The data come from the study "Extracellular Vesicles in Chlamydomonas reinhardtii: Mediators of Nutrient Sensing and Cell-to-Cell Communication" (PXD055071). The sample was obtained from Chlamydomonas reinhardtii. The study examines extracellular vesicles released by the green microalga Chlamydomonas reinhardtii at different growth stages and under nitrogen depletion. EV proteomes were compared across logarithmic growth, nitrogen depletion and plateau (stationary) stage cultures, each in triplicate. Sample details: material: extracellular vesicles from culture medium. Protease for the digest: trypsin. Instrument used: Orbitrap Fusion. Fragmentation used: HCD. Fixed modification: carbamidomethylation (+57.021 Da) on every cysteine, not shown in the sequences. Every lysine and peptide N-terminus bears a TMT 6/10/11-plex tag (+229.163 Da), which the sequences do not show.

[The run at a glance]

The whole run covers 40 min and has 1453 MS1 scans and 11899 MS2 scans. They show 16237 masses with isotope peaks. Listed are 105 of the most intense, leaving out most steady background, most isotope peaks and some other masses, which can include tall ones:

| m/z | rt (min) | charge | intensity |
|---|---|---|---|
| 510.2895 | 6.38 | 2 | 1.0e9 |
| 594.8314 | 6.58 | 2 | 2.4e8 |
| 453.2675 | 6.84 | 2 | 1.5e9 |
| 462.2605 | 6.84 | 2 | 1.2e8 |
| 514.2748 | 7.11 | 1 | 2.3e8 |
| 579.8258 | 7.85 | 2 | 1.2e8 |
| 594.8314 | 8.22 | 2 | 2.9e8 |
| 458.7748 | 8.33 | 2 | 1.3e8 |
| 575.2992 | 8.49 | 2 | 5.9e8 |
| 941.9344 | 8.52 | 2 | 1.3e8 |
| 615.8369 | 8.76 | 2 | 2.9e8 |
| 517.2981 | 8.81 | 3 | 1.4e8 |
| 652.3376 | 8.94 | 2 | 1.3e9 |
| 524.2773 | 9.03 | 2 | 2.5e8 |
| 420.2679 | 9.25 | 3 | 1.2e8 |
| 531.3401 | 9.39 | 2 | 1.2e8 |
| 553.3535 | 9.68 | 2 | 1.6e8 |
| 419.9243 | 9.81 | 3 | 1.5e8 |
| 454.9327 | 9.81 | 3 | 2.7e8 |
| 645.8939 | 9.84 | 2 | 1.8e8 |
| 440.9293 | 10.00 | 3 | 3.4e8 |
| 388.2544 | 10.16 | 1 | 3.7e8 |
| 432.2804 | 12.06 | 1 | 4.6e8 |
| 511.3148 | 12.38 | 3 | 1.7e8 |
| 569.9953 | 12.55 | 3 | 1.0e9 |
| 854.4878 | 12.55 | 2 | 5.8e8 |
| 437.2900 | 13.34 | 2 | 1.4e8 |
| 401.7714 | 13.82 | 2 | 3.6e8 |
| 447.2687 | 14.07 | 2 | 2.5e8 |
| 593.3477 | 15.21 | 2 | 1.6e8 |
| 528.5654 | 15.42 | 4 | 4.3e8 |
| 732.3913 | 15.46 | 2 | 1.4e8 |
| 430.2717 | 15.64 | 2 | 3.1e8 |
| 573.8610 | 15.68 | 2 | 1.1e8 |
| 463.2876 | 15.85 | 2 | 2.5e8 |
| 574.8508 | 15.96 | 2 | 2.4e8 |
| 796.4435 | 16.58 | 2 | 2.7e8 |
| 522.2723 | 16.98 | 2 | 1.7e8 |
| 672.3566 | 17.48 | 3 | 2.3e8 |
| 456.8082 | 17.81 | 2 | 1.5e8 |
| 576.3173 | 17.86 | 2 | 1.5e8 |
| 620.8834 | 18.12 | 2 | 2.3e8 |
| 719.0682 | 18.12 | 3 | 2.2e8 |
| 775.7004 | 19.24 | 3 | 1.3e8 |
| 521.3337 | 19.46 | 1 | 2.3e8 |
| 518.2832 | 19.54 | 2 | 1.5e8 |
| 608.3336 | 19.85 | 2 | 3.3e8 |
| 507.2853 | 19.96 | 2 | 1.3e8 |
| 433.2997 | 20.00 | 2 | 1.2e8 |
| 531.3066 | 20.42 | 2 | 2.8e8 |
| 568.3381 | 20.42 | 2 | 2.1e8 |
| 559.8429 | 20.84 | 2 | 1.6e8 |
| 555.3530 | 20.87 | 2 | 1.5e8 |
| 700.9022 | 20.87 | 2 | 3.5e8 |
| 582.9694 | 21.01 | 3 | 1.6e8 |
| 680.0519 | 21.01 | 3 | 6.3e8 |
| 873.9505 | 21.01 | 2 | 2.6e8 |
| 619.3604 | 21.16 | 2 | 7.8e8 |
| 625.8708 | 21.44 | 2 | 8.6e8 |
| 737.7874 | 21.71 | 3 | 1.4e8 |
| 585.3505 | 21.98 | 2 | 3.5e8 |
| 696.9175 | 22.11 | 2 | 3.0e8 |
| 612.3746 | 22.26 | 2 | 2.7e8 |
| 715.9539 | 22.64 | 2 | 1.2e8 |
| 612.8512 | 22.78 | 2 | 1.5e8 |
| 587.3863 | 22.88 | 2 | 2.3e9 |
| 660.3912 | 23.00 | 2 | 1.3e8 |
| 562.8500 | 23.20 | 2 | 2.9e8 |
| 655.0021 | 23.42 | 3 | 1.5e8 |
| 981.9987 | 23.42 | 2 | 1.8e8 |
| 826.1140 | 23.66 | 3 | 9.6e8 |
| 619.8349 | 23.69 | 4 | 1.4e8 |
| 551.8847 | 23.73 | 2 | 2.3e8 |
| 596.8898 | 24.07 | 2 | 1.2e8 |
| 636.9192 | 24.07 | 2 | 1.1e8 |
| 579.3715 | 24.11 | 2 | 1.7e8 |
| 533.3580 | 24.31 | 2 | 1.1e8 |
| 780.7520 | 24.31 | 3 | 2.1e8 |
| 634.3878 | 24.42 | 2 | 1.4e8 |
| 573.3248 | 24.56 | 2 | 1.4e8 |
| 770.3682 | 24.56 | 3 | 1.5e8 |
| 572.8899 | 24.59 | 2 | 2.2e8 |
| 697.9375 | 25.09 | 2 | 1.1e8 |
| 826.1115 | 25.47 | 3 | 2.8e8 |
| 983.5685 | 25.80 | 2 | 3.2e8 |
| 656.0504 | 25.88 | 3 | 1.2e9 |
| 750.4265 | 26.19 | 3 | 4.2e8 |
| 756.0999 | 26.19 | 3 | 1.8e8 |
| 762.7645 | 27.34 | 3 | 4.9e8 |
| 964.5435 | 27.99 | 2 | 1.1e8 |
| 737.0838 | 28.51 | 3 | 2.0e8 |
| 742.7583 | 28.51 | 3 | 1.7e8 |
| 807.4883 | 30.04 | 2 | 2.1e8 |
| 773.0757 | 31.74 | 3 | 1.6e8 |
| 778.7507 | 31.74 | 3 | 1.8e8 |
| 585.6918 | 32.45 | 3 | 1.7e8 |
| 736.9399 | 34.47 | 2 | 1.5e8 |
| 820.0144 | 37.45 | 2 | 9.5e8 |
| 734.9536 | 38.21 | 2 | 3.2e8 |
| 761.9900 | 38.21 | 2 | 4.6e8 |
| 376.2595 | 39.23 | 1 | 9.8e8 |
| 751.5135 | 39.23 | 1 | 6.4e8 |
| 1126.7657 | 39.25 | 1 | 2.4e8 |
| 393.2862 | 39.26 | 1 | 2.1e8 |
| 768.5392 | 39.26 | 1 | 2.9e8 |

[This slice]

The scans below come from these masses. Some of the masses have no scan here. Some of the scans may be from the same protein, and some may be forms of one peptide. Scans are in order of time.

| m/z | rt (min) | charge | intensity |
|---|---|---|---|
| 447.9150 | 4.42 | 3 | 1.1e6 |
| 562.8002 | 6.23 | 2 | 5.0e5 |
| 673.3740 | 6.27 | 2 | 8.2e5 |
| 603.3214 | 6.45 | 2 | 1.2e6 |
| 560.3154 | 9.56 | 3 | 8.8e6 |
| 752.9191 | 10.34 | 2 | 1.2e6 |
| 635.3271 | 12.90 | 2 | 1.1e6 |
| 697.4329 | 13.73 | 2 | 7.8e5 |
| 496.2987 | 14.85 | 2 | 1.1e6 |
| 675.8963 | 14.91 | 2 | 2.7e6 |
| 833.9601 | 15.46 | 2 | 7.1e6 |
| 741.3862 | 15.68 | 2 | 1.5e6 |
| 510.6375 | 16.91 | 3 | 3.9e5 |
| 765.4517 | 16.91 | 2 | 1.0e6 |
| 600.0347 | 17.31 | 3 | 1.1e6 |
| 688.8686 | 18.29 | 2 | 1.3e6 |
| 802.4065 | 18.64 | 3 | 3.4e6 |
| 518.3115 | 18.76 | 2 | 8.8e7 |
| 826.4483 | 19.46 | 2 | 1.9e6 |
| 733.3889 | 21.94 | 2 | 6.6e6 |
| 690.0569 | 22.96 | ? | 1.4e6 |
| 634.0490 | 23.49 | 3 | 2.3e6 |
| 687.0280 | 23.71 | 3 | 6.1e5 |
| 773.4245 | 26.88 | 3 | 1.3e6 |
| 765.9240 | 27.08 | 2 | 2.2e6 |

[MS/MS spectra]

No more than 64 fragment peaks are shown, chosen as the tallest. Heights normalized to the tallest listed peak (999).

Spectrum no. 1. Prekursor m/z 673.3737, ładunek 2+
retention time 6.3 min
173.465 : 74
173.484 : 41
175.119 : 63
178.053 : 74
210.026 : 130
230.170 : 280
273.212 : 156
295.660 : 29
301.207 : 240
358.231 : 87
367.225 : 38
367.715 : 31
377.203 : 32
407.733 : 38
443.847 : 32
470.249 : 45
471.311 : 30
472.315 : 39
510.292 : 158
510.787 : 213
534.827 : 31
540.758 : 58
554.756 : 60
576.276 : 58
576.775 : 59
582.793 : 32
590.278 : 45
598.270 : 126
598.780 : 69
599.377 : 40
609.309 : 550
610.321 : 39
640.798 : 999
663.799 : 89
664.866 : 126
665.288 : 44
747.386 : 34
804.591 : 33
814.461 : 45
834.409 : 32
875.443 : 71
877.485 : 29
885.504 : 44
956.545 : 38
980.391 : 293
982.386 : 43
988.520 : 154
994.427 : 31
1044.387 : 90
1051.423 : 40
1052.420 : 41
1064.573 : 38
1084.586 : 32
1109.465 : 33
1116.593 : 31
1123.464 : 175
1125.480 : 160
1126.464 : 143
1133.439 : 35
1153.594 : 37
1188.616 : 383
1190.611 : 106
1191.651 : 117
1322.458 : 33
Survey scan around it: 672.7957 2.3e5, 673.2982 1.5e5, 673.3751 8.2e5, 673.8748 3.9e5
Candidate sequences: {"QLQSQAAQSR": "probable"}
Identified fragments: y1 at 175.119, y7 at 747.386, y8 at 875.443, y9 at 988.520, b1 at 358.231, b2 at 471.311, b3 at 599.377, b5 at 814.461, b6 at 885.504, b7 at 956.545, b8 at 1084.586, b9-H2O at 1153.594, prec-NH3^2 at 664.866, whole tag at 230.170

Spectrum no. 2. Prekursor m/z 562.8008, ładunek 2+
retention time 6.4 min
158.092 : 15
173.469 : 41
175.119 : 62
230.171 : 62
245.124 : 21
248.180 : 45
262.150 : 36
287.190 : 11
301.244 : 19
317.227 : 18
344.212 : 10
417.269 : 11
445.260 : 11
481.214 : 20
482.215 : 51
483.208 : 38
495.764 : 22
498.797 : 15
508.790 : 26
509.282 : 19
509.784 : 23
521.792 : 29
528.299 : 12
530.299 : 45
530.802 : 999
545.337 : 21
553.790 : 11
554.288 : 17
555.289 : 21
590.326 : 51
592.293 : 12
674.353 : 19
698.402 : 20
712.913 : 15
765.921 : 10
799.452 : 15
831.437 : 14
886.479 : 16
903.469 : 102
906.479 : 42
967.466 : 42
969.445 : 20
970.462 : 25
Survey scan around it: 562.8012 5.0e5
Candidate sequences: {"GGTM(ox)LGTSR": "probable"}
Identified fragments: y1 at 175.119, y2 at 262.150, b1 at 287.190, b2 at 344.212, b3 at 445.260, b4 at 592.293, y1-NH3 at 158.092, y2-NH3 at 245.124, b4-CH4SO at 528.299, b6-CH4SO at 698.402, b7-CH4SO at 799.452, b8-CH4SO at 886.479, a3 at 417.269, prec-CH4SO^2 at 530.802, prec-H2O^2 at 553.790, prec-NH3^2 at 554.288, whole tag at 230.171

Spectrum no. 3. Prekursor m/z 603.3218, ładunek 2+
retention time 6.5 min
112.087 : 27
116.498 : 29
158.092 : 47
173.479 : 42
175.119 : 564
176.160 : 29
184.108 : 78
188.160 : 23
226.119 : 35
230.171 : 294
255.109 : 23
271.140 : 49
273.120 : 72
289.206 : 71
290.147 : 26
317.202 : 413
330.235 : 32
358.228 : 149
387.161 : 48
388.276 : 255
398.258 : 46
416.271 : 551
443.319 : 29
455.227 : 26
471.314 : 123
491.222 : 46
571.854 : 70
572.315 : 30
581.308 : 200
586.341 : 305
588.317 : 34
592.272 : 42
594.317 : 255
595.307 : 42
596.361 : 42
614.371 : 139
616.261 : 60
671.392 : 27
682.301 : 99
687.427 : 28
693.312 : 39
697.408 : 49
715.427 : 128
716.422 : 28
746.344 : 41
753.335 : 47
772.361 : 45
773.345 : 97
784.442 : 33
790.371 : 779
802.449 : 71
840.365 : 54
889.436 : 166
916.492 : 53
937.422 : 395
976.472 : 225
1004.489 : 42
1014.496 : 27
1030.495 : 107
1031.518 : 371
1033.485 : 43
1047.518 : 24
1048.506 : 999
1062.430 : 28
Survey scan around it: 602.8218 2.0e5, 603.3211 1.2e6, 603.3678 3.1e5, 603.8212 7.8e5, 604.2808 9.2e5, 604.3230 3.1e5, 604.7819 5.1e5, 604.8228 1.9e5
Candidate sequences: {"SVPTTSNDR": "confident"}
Identified fragments: y1 at 175.119, y2 at 290.147, y4 at 491.222, y5 at 592.272, y6 at 693.312, y7 at 790.371, y8 at 889.436, b1 at 317.202, b2 at 416.271, b4 at 614.371, b5 at 715.427, b6 at 802.449, b7 at 916.492, b8 at 1031.518, y1-NH3 at 158.092, y2-NH3 at 273.120, y3-NH3 at 387.161, y7-H2O at 772.361, y7-NH3 at 773.345, b2-H2O at 398.258, b4-H2O at 596.361, b5-H2O at 697.408, b6-H2O at 784.442, b8-NH3 at 1014.496, a1 at 289.206, a2 at 388.276, a5 at 687.427, prec-H2O^2 at 594.317, internal PTTSND at 616.261, R-NH3 immonium at 112.087, whole tag at 230.171

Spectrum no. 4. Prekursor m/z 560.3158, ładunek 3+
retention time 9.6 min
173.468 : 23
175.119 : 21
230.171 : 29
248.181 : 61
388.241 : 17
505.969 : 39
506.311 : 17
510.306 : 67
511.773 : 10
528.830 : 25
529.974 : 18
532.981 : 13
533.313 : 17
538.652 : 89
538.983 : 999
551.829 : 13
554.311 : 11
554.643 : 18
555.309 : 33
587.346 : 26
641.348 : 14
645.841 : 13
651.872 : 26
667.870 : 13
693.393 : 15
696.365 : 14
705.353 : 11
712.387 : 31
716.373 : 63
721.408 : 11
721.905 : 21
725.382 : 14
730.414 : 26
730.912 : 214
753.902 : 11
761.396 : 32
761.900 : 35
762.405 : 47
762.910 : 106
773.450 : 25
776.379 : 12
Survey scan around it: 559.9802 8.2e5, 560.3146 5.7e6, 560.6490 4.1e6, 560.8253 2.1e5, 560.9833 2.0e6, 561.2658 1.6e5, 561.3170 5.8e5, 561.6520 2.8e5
Candidate sequences: {"M(ox)EAAGALGSNKR": "probable"}
Identified fragments: y1 at 175.119, y9^2 at 551.829, y10^2 at 587.346, y11^2 at 651.872, b5 at 705.353, b6 at 776.379, y5-NH3 at 773.450, b5-CH4SO at 641.348, b6-CH4SO at 712.387, prec-CH4SO^3 at 538.983, prec-H2O^3 at 554.311, prec-NH3^3 at 554.643, whole tag at 230.171

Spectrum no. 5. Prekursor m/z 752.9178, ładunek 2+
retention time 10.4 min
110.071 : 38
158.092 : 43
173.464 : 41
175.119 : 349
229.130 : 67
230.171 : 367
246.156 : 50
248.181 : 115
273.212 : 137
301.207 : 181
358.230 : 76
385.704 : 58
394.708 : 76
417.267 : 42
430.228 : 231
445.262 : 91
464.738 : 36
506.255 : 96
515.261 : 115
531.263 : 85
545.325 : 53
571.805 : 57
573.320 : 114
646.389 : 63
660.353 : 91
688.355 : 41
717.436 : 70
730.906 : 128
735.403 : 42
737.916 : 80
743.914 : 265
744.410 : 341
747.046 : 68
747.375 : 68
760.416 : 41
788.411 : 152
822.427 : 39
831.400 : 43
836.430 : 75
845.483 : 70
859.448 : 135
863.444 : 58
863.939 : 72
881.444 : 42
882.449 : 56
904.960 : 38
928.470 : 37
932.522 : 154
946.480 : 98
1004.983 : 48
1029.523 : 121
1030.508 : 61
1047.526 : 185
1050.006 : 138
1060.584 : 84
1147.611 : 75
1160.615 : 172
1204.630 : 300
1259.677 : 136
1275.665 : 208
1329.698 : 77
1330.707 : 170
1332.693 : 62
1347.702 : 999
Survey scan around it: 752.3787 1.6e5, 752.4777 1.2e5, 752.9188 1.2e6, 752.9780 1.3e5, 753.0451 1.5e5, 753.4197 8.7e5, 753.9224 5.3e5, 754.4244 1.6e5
Candidate sequences: {"AGSQSQASTLVAR": "confident"}
Identified fragments: y1 at 175.119, y2 at 246.156, y6 at 646.389, y8 at 845.483, y9 at 932.522, y10 at 1060.584, y11 at 1147.611, y12 at 1204.630, b1 at 301.207, b2 at 358.230, b3 at 445.262, b4 at 573.320, b5 at 660.353, b6 at 788.411, b7 at 859.448, b8 at 946.480, b9 at 1047.526, b10 at 1160.615, b11 at 1259.677, b12 at 1330.707, y1-NH3 at 158.092, y2-NH3 at 229.130, b8-H2O at 928.470, b9-H2O at 1029.523, b9-NH3 at 1030.508, a1 at 273.212, a3 at 417.267, a4 at 545.325, a6 at 760.416, prec-H2O^2 at 743.914, prec-NH3^2 at 744.410, whole tag at 230.171

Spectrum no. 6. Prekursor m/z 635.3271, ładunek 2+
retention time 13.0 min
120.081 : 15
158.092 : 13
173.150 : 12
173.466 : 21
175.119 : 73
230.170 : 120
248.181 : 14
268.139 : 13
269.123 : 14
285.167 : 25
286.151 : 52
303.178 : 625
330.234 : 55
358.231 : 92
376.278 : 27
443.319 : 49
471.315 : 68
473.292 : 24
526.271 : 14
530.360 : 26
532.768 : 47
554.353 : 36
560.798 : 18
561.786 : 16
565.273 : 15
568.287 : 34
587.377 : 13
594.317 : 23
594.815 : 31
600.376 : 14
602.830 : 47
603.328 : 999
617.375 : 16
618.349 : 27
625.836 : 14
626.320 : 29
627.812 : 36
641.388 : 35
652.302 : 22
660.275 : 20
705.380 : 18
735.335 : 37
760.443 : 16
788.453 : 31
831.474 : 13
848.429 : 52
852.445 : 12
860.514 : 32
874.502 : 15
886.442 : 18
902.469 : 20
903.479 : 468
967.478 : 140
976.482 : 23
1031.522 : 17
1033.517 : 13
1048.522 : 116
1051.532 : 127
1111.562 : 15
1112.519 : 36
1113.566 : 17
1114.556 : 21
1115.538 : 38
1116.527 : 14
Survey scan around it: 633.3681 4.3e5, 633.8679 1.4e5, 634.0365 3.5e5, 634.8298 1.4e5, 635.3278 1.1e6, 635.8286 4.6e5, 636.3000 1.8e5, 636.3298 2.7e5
Candidate sequences: {"QLM(ox)SFDQR": "confident"}
Identified fragments: y1 at 175.119, y2 at 303.178, y4 at 565.273, y5 at 652.302, b1 at 358.231, b2 at 471.315, b3 at 618.349, b4 at 705.380, b5 at 852.445, b6 at 967.478, y1-NH3 at 158.092, y2-H2O at 285.167, y2-NH3 at 286.151, y7-CH4SO at 848.429, b3-CH4SO at 554.353, b5-CH4SO at 788.453, b6-CH4SO at 903.479, a1 at 330.234, a2 at 443.319, prec-CH4SO^2 at 603.328, prec-H2O^2 at 626.320, F immonium at 120.081, whole tag at 230.170

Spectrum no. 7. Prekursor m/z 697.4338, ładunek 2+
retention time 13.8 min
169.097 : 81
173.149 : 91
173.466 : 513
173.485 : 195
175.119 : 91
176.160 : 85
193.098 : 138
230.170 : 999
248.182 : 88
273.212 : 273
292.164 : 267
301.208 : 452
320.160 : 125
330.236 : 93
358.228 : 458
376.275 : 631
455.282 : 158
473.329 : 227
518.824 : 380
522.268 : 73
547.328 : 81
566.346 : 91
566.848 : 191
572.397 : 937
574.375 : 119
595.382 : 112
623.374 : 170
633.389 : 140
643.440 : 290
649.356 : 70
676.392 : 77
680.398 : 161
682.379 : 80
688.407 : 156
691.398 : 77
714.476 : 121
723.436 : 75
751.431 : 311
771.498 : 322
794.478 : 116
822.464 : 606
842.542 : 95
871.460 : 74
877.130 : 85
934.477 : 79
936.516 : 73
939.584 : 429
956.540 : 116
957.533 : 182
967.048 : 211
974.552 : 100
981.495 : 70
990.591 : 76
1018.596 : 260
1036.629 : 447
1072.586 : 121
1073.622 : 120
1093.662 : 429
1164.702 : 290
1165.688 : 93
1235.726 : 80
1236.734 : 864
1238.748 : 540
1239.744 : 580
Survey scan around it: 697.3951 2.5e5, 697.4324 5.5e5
Candidate sequences: {"AGPPAGAAPVK": "confident"}
Identified fragments: y1 at 376.275, y3 at 572.397, y4 at 643.440, y5 at 714.476, y6 at 771.498, y7 at 842.542, y8 at 939.584, y9 at 1036.629, y9^2 at 518.824, y10 at 1093.662, y10^2 at 547.328, b1 at 301.208, b2 at 358.228, b3 at 455.282, b5 at 623.374, b6 at 680.398, b7 at 751.431, b8 at 822.464, b10 at 1018.596, a1 at 273.212, a2 at 330.236, a5 at 595.382, a7 at 723.436, a8 at 794.478, a10 at 990.591, internal PA at 169.097, whole tag at 230.170

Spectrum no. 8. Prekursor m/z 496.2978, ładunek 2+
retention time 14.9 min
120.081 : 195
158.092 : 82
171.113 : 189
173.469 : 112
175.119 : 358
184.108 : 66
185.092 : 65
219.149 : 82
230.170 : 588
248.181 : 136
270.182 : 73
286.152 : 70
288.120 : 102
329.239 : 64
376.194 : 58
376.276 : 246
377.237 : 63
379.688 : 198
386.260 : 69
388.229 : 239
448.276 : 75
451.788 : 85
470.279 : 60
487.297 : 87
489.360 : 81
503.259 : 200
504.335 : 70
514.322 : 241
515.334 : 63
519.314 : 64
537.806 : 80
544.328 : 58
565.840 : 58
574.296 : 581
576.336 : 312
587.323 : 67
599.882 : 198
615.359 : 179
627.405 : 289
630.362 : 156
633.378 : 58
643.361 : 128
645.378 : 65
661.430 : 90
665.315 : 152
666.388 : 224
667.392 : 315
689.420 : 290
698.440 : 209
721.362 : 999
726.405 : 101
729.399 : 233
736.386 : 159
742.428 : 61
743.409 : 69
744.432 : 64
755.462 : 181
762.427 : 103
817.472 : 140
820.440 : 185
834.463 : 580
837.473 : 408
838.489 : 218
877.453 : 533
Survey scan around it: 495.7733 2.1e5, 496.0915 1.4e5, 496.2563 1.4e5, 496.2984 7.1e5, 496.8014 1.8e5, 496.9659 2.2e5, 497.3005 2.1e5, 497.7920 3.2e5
Candidate sequences: {"FAAGLQR": "confident"}
Identified fragments: y1 at 175.119, y6 at 615.359, b1 at 377.237, b2 at 448.276, b3 at 519.314, b4 at 576.336, b5 at 689.420, b6 at 817.472, y1-NH3 at 158.092, y2-NH3 at 286.152, a5 at 661.430, prec-H2O^2 at 487.297, F immonium at 120.081, whole tag at 230.170

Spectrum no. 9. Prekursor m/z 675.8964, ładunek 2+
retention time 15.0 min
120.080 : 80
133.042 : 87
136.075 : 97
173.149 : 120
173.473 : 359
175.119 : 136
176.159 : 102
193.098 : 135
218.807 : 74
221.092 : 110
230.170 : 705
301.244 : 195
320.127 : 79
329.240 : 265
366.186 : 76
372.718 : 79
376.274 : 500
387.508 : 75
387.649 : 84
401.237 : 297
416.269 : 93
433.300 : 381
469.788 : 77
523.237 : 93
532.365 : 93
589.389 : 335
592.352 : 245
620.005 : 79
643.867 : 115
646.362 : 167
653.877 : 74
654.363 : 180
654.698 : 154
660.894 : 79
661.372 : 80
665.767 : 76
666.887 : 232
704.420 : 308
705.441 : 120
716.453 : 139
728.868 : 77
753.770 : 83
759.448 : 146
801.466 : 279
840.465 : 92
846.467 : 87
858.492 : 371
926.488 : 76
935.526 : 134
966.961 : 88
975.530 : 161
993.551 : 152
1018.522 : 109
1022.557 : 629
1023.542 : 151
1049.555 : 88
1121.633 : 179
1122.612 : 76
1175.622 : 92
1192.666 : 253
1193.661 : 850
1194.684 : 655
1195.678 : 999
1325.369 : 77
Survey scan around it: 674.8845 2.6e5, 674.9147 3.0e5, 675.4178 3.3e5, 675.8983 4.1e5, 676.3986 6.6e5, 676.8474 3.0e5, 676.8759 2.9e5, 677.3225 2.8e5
Candidate sequences: {"VSTEISEK": "confident"}
Identified fragments: y1 at 376.274, y3 at 592.352, y4 at 705.441, y6 at 935.526, y7 at 1022.557, b1 at 329.240, b2 at 416.269, b4 at 646.362, b5 at 759.448, b6 at 846.467, b7 at 975.530, a1 at 301.244, prec-H2O^2 at 666.887, whole tag at 230.170

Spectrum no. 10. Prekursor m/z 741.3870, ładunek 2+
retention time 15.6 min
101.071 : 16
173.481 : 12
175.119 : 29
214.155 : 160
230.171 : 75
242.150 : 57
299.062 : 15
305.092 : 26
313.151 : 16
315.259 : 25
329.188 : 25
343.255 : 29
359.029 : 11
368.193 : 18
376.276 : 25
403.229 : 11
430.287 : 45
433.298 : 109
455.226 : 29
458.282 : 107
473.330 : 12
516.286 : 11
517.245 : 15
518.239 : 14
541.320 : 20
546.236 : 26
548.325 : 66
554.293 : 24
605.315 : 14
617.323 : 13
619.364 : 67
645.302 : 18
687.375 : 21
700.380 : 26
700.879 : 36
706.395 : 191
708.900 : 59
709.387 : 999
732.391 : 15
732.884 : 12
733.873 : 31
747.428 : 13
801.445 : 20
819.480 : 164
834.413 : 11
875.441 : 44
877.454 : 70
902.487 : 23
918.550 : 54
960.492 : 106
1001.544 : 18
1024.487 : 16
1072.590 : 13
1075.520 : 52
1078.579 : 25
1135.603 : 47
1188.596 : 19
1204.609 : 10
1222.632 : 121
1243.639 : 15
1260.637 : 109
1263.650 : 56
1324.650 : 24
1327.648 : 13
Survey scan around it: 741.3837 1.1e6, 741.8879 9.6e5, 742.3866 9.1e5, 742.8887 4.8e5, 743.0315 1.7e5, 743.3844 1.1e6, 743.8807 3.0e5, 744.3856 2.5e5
Candidate sequences: {"LDM(ox)PYTVAGNR": "probable"}
Identified fragments: y1 at 175.119, y5 at 516.286, y8 at 877.454, y9 at 1024.487, b1 at 343.255, b2 at 458.282, b3 at 605.315, y9-CH4SO at 960.492, y10-CH4SO at 1075.520, b3-CH4SO at 541.320, b6-CH4SO at 902.487, b8-CH4SO at 1072.590, a1 at 315.259, a2 at 430.287, prec-CH4SO^2 at 709.387, whole tag at 230.171

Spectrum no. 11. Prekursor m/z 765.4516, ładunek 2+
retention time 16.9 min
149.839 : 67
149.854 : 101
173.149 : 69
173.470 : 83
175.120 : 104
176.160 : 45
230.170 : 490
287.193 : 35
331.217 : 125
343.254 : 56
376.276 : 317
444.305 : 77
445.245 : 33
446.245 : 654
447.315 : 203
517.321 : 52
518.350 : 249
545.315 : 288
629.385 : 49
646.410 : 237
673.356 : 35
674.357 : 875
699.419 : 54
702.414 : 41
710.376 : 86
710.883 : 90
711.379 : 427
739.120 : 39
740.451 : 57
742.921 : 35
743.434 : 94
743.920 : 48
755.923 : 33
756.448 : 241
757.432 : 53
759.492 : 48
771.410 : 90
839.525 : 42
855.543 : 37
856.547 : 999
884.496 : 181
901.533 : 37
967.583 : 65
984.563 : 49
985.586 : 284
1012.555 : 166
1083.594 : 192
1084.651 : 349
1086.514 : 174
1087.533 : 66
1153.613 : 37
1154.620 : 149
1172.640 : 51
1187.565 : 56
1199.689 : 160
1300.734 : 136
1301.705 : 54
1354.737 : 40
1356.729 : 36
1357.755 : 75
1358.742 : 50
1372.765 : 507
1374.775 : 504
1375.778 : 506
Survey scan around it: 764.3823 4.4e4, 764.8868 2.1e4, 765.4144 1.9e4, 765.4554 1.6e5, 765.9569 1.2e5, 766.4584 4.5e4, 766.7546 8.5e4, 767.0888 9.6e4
Candidate sequences: {"TDVEPIQAAK": "confident"}
Identified fragments: y1 at 376.276, y2 at 447.315, y3 at 518.350, y4 at 646.410, y5 at 759.492, y6 at 856.547, y7 at 985.586, y8 at 1084.651, y9 at 1199.689, b1 at 331.217, b2 at 446.245, b3 at 545.315, b4 at 674.357, b5 at 771.410, b6 at 884.496, b7 at 1012.555, b8 at 1083.594, b9 at 1154.620, y4-NH3 at 629.385, y6-NH3 at 839.525, y7-H2O at 967.583, a3 at 517.321, a7 at 984.563, prec-H2O^2 at 756.448, whole tag at 230.170

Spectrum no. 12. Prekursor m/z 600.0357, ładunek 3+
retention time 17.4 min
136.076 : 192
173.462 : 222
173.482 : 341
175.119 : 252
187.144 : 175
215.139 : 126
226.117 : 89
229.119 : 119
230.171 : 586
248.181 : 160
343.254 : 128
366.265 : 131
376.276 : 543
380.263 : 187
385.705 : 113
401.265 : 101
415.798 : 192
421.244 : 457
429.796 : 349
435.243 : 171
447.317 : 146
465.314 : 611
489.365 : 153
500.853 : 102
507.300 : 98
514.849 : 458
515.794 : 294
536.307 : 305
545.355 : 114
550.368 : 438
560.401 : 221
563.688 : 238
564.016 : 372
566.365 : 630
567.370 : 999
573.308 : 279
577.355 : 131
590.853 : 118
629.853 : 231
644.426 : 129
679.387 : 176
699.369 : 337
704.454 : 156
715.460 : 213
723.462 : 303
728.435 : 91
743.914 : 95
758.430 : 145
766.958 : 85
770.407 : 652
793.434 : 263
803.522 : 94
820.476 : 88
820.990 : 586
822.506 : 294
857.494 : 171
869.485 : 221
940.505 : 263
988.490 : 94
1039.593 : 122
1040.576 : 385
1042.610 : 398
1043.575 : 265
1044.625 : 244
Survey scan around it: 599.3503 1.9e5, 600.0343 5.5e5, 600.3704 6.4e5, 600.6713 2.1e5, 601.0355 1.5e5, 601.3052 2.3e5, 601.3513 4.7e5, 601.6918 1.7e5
Candidate sequences: {"KTAVAVAYCK": "confident"}
Identified fragments: y1 at 376.276, y2 at 536.307, y3 at 699.369, y4 at 770.407, y4^2 at 385.705, y5 at 869.485, y5^2 at 435.243, y6 at 940.505, y7 at 1039.593, b3^2 at 380.263, b4^2 at 429.796, b5^2 at 465.314, b6^2 at 514.849, b7^2 at 550.368, Y immonium at 136.076, whole tag at 230.171

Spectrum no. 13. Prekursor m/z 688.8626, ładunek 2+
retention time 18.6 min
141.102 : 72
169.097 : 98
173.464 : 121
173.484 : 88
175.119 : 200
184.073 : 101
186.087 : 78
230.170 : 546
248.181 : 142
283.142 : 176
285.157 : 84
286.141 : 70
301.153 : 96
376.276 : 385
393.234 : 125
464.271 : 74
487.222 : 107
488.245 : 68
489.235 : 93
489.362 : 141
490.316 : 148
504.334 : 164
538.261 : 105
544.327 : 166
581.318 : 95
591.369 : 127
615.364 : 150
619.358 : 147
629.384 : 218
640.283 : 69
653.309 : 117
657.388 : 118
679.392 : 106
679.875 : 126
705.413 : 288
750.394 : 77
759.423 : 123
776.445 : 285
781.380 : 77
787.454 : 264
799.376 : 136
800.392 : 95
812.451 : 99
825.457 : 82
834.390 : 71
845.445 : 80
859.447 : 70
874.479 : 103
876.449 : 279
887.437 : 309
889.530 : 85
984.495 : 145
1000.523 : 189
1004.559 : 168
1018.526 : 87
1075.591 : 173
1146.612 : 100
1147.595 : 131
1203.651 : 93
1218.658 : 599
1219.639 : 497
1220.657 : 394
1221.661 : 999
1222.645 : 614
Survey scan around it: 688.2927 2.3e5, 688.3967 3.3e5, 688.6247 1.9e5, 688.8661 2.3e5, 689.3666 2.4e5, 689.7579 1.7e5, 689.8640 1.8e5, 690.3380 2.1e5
Candidate sequences: {"YAYFANTAAR": "probable"}
Identified fragments: y1 at 175.119, y7 at 750.394, y9 at 984.495, b1 at 393.234, b2 at 464.271, b5 at 845.445, whole tag at 230.170

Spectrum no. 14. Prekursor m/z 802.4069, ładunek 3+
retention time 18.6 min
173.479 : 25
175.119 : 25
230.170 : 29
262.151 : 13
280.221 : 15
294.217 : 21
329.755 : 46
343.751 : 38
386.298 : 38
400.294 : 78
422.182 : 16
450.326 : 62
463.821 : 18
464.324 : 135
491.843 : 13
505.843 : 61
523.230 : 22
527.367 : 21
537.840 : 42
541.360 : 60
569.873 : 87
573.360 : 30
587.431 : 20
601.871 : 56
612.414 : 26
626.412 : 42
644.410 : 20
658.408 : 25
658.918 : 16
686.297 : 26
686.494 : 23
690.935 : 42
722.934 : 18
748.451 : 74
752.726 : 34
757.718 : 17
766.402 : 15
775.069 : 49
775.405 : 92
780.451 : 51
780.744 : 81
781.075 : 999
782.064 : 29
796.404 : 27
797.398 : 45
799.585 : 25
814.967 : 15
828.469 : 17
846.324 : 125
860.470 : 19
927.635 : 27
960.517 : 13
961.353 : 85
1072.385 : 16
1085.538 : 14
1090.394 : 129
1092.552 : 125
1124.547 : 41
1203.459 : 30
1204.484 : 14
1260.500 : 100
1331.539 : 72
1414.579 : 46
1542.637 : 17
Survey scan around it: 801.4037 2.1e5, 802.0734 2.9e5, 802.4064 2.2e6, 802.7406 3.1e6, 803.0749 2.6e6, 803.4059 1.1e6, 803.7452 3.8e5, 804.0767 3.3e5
Candidate sequences: {"KVLQM(ox)AGIEDCYTCSR": "confident"}
Identified fragments: y1 at 175.119, y2 at 262.151, y3 at 422.182, y4 at 523.230, y5 at 686.297, y6 at 846.324, y7 at 961.353, y8 at 1090.394, y10 at 1260.500, y11 at 1331.539, b1 at 587.431, b1^2 at 294.217, b2 at 686.494, b2^2 at 343.751, b3 at 799.585, b3^2 at 400.294, b4 at 927.635, b4^2 at 464.324, b5^2 at 537.840, b6^2 at 573.360, b7^2 at 601.871, b8^2 at 658.408, b9^2 at 722.934, b10^2 at 780.451, b11^2 at 860.470, y8-H2O at 1072.385, y12-CH4SO at 1414.579, y13-CH4SO at 1542.637, prec-CH4SO^3 at 781.075, prec-H2O^3 at 796.404, whole tag at 230.170

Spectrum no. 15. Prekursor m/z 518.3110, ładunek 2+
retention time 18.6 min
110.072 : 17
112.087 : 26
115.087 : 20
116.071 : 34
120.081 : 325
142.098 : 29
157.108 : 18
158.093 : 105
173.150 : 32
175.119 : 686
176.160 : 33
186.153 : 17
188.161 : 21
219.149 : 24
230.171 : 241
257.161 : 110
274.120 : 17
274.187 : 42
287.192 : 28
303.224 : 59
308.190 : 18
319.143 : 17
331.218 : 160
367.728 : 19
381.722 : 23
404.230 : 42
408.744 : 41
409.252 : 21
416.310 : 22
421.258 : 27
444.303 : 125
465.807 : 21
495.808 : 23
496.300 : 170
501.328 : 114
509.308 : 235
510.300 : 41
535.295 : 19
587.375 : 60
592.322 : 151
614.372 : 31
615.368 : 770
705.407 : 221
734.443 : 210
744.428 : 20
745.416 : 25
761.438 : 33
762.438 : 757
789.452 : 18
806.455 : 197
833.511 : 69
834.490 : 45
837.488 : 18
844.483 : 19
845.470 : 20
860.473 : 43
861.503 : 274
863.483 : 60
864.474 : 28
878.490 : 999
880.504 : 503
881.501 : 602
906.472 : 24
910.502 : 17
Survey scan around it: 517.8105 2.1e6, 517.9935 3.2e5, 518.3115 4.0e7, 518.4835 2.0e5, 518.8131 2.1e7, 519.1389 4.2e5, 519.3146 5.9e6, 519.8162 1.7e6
Candidate sequences: {"TLGNFVR": "confident"}
Identified fragments: y1 at 175.119, y2 at 274.187, y3 at 421.258, y4 at 535.295, y5 at 592.322, y6 at 705.407, b1 at 331.218, b2 at 444.303, b3 at 501.328, b4 at 615.368, b5 at 762.438, b6 at 861.503, y1-H2O at 157.108, y1-NH3 at 158.093, y2-NH3 at 257.161, y3-NH3 at 404.230, b5-H2O at 744.428, b5-NH3 at 745.416, b6-NH3 at 844.483, a1 at 303.224, a2 at 416.310, a4 at 587.375, a5 at 734.443, a6 at 833.511, prec-H2O^2 at 509.308, internal GNF at 319.143, R-NH3 immonium at 112.087, F immonium at 120.081, whole tag at 230.171

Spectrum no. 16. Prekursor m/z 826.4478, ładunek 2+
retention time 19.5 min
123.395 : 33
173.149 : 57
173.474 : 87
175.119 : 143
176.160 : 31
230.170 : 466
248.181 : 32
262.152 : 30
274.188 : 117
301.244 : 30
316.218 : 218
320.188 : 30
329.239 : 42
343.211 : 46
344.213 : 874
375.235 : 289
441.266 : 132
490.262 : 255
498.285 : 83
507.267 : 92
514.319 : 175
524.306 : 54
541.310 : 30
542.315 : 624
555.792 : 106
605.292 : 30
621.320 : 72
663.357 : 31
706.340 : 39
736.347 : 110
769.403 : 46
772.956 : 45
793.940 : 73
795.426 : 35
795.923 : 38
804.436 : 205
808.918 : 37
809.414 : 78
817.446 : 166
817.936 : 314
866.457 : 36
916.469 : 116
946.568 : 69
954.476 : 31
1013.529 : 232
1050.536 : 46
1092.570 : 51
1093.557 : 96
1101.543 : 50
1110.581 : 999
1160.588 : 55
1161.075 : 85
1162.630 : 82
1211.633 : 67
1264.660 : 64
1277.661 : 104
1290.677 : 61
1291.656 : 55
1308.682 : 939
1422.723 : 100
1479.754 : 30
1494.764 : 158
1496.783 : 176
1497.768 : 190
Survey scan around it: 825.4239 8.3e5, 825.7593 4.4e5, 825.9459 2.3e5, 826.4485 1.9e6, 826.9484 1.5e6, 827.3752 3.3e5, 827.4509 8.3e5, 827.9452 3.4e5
Candidate sequences: {"NPTPPPITDDLSR": "confident"}
Identified fragments: y1 at 175.119, y2 at 262.152, y3 at 375.235, y4 at 490.262, y5 at 605.292, y6 at 706.340, y8 at 916.469, y9 at 1013.529, y9^2 at 507.267, y10 at 1110.581, y10^2 at 555.792, y11 at 1211.633, y12 at 1308.682, b1 at 344.213, b2 at 441.266, b3 at 542.315, b9 at 1162.630, b10 at 1277.661, y10-H2O at 1092.570, y10-NH3 at 1093.557, y12-H2O at 1290.677, y12-NH3 at 1291.656, b3-H2O at 524.306, a1 at 316.218, a3 at 514.319, prec-H2O^2 at 817.446, prec-NH3^2 at 817.936, whole tag at 230.170

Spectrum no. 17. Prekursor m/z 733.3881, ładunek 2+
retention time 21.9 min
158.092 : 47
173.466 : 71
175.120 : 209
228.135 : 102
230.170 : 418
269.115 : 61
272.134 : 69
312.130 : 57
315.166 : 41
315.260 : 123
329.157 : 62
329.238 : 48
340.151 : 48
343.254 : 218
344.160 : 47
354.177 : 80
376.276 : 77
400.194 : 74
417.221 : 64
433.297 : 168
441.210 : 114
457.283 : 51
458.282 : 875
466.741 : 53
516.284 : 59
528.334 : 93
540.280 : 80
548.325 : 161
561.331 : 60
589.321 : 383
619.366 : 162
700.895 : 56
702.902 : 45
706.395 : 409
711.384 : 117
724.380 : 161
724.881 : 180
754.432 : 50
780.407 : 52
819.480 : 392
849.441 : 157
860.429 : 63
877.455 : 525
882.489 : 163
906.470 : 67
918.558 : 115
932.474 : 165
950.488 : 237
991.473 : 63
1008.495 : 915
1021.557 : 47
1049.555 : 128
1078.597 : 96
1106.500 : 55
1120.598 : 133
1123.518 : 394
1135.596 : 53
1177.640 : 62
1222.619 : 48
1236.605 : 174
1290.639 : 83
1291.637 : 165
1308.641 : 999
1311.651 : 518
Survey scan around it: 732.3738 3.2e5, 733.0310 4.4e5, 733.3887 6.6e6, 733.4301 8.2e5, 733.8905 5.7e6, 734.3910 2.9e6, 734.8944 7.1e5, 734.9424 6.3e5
Against scan 10, the neutral mass is about 16.00 Da lighter. The peaks in common include scan 10's b1, b2, y1, y5 and y8. Shifted by that mass: scan 10's b3 to 589.321, y9 to 1008.495.
Candidate sequences: {"LDMPYTVAGNR": "confident"}
Identified fragments: y1 at 175.120, y4 at 417.221, y5 at 516.284, y7 at 780.407, y8 at 877.455, y9 at 1008.495, y10 at 1123.518, b1 at 343.254, b2 at 458.282, b3 at 589.321, b5 at 849.441, b6 at 950.488, b7 at 1049.555, b8 at 1120.598, y1-NH3 at 158.092, y2-NH3 at 272.134, y3-NH3 at 329.157, y4-NH3 at 400.194, y8-NH3 at 860.429, y9-NH3 at 991.473, y10-NH3 at 1106.500, b6-H2O at 932.474, a1 at 315.260, a3 at 561.331, a7 at 1021.557, prec-H2O^2 at 724.380, prec-NH3^2 at 724.881, internal VAG at 228.135, whole tag at 230.170

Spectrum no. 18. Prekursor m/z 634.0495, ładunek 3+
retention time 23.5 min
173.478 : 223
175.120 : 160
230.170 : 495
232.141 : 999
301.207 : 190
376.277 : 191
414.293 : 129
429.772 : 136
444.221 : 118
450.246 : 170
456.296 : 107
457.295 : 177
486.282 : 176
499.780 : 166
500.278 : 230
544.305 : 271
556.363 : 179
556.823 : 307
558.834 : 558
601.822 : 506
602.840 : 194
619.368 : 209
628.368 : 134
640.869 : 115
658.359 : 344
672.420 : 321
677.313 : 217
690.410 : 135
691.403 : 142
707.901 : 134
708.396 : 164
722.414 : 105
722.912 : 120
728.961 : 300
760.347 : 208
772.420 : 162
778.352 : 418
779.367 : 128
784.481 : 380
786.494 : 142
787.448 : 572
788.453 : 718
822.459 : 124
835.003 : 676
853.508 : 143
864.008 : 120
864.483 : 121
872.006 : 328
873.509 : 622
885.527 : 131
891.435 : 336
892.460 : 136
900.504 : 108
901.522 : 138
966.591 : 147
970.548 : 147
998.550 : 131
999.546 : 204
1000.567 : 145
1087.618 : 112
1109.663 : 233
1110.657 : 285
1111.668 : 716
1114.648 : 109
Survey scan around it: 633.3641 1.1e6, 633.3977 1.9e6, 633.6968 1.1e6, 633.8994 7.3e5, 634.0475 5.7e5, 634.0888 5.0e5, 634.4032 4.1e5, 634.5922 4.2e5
Candidate sequences: {"NLVIDTTKLPN(deam)GR": "confident"}
Identified fragments: y1 at 175.120, y2 at 232.141, y4 at 444.221, y8^2 at 558.834, b2 at 457.295, b3 at 556.363, b5 at 784.481, b6 at 885.527, b8^2 at 672.420, b9^2 at 728.961, b11^2 at 835.003, prec-NH3^3 at 628.368, whole tag at 230.170

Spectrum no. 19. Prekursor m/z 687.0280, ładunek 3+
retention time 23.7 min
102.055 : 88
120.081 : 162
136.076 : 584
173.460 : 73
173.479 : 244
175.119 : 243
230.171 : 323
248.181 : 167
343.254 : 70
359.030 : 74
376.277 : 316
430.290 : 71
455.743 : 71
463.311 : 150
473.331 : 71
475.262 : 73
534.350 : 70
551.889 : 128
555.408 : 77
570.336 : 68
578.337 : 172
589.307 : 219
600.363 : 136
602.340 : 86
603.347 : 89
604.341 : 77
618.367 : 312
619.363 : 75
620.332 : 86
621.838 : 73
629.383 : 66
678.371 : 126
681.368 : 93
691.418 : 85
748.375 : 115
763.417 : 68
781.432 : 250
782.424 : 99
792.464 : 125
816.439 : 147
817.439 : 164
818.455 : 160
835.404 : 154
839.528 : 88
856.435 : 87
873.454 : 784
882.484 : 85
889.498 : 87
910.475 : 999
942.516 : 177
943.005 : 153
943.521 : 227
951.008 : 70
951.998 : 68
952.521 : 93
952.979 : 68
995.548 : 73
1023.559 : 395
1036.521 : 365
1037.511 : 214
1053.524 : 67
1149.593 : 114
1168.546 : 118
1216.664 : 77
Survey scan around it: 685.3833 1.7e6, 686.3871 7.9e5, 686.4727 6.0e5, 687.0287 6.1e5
Candidate sequences: {"SISTYELYGQVNQATR": "confident"}
Identified fragments: y1 at 175.119, y4 at 475.262, y5 at 589.307, y7 at 816.439, y8 at 873.454, y9 at 1036.521, y10 at 1149.593, b2 at 430.290, b4 at 618.367, b5 at 781.432, b6 at 910.475, b7 at 1023.559, y8-NH3 at 856.435, b4-H2O at 600.363, b5-H2O at 763.417, a6 at 882.484, E immonium at 102.055, Y immonium at 136.076, whole tag at 230.171

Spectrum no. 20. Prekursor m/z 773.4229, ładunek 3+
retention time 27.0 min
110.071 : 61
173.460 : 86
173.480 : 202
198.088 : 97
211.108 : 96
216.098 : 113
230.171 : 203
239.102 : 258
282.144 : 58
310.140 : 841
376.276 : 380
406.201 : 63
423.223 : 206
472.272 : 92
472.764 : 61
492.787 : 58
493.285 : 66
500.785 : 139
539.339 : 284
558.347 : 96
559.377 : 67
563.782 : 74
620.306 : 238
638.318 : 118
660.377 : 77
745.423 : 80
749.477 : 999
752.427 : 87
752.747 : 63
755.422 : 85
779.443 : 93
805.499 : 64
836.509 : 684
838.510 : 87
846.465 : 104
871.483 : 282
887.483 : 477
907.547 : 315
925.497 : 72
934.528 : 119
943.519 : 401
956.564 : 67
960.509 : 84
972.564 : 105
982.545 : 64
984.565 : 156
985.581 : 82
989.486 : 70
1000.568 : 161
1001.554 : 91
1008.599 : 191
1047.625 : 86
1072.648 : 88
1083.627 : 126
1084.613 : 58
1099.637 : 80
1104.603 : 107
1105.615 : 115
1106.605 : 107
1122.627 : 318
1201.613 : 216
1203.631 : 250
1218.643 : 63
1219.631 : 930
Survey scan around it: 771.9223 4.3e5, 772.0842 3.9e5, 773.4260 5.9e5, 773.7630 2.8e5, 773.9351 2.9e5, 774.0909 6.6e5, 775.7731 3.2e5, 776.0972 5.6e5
Candidate sequences: no confident match

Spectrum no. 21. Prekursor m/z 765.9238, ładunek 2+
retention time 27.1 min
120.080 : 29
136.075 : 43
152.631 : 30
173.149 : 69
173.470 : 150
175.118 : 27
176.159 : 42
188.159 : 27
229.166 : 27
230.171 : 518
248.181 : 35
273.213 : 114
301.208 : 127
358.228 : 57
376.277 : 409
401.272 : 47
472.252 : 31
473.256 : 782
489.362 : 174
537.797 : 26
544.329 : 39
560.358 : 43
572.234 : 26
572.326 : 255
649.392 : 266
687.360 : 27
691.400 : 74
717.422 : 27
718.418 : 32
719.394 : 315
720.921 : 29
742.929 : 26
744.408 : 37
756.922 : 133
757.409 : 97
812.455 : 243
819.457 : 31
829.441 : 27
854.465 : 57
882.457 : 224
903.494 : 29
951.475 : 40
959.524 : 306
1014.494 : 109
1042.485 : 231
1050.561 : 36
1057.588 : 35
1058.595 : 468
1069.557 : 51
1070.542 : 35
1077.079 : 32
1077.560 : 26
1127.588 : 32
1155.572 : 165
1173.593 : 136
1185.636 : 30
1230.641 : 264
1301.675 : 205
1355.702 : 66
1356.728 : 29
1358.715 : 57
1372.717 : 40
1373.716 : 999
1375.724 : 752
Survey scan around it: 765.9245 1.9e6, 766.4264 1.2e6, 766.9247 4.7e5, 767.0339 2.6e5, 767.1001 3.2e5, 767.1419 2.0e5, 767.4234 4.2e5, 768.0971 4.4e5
Candidate sequences: {"AGDVFYCLK": "confident"}
Identified fragments: y1 at 376.277, y2 at 489.362, y3 at 649.392, y4 at 812.455, y5 at 959.524, y6 at 1058.595, y8 at 1230.641, b1 at 301.208, b2 at 358.228, b3 at 473.256, b4 at 572.326, b5 at 719.394, b6 at 882.457, b7 at 1042.485, b8 at 1155.572, a1 at 273.213, a4 at 544.329, a5 at 691.400, a6 at 854.465, a7 at 1014.494, prec-H2O^2 at 756.922, prec-NH3^2 at 757.409, F immonium at 120.080, Y immonium at 136.075, whole tag at 230.171

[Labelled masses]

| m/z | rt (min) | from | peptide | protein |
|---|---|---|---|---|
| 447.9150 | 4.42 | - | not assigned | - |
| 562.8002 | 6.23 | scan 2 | GGTM(ox)LGTSR | Phosphofructokinase domain-containing protein (A8HX70) |
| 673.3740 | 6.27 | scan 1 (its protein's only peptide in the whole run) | QLQSQAAQSR | C2 NT-type domain-containing protein (A0A2K3DEA8) (rests on one peptide) |
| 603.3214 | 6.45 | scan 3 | SVPTTSNDR | Phosphofructokinase domain-containing protein (A8HX70) |
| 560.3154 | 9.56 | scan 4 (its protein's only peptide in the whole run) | M(ox)EAAGALGSNKR | Uncharacterized protein (A0A2K3DZ68) (rests on one peptide) |
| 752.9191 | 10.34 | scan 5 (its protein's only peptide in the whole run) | AGSQSQASTLVAR | SEC61B (rests on one peptide) |
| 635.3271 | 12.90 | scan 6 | QLM(ox)SFDQR | Uncharacterized protein (A0A2K3D5W8) |
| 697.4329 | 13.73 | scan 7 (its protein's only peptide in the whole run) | AGPPAGAAPVK | Molybdate-anion transporter (A0A2K3CSB9) (rests on one peptide) |
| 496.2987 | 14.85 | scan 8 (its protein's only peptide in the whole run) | FAAGLQR | Signal recognition particle subunit SRP68 (A0A2K3DN40) (rests on one peptide) |
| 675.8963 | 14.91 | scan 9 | VSTEISEK | ODA11 |
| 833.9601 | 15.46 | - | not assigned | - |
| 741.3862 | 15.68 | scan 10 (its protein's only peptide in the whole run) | LDM(ox)PYTVAGNR | Pherophorin domain-containing protein (A0A2K3DDR2) (rests on one peptide) |
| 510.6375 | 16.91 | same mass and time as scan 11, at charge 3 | TDVEPIQAAK | ODA11 |
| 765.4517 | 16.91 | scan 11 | TDVEPIQAAK | ODA11 |
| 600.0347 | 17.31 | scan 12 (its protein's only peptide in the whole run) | KTAVAVAYCK | Small ribosomal subunit protein uS9c (A8HSU7) (rests on one peptide) |
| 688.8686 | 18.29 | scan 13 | YAYFANTAAR | ODA11 |
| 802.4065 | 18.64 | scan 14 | KVLQM(ox)AGIEDCYTCSR | Small ribosomal subunit protein uS5 (A0A2K3E794) |
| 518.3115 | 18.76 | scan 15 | TLGNFVR | Small ribosomal subunit protein uS5 (A0A2K3E794) |
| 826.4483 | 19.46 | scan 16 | NPTPPPITDDLSR | ODA11 |
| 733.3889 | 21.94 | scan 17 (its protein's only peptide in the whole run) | LDMPYTVAGNR | Pherophorin domain-containing protein (A0A2K3DDR2) (rests on one peptide) |
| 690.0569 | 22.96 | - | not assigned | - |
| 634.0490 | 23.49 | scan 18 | NLVIDTTKLPN(deam)GR | Uncharacterized protein (A0A2K3D5W8) |
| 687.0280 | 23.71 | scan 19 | SISTYELYGQVNQATR | ODA11 |
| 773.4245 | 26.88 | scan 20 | not assigned | - |
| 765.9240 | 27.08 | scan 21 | AGDVFYCLK | Aminotransferase class I/classII large domain-containing protein (A8HZZ4) |

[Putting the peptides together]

- Scans 2 and 3: 2 peptides of Phosphofructokinase domain-containing protein (CHLRE_06g262900v5, A8HX70). These scans cover residues 241-249 and 456-464 of its 529 residues.
- Scans 6 and 18: 2 peptides of Uncharacterized protein (CHLRE_12g554350v5, A0A2K3D5W8). These scans cover residues 221-228 and 279-291 of its 353 residues.
- Scans 9, 11, 13, 16 and 19: 5 peptides of Dynein alpha chain, flagellar outer arm (ODA11, Q39610). These scans cover residues 422-431, 1053-1062, 2065-2080, 3544-3551 and 3756-3768 of its 4499 residues.
- Scans 14 and 15: 2 peptides of Small ribosomal subunit protein uS5 (CHLRE_01g039250v5, A0A2K3E794). These scans cover residues 210-225 and 230-236 of its 286 residues.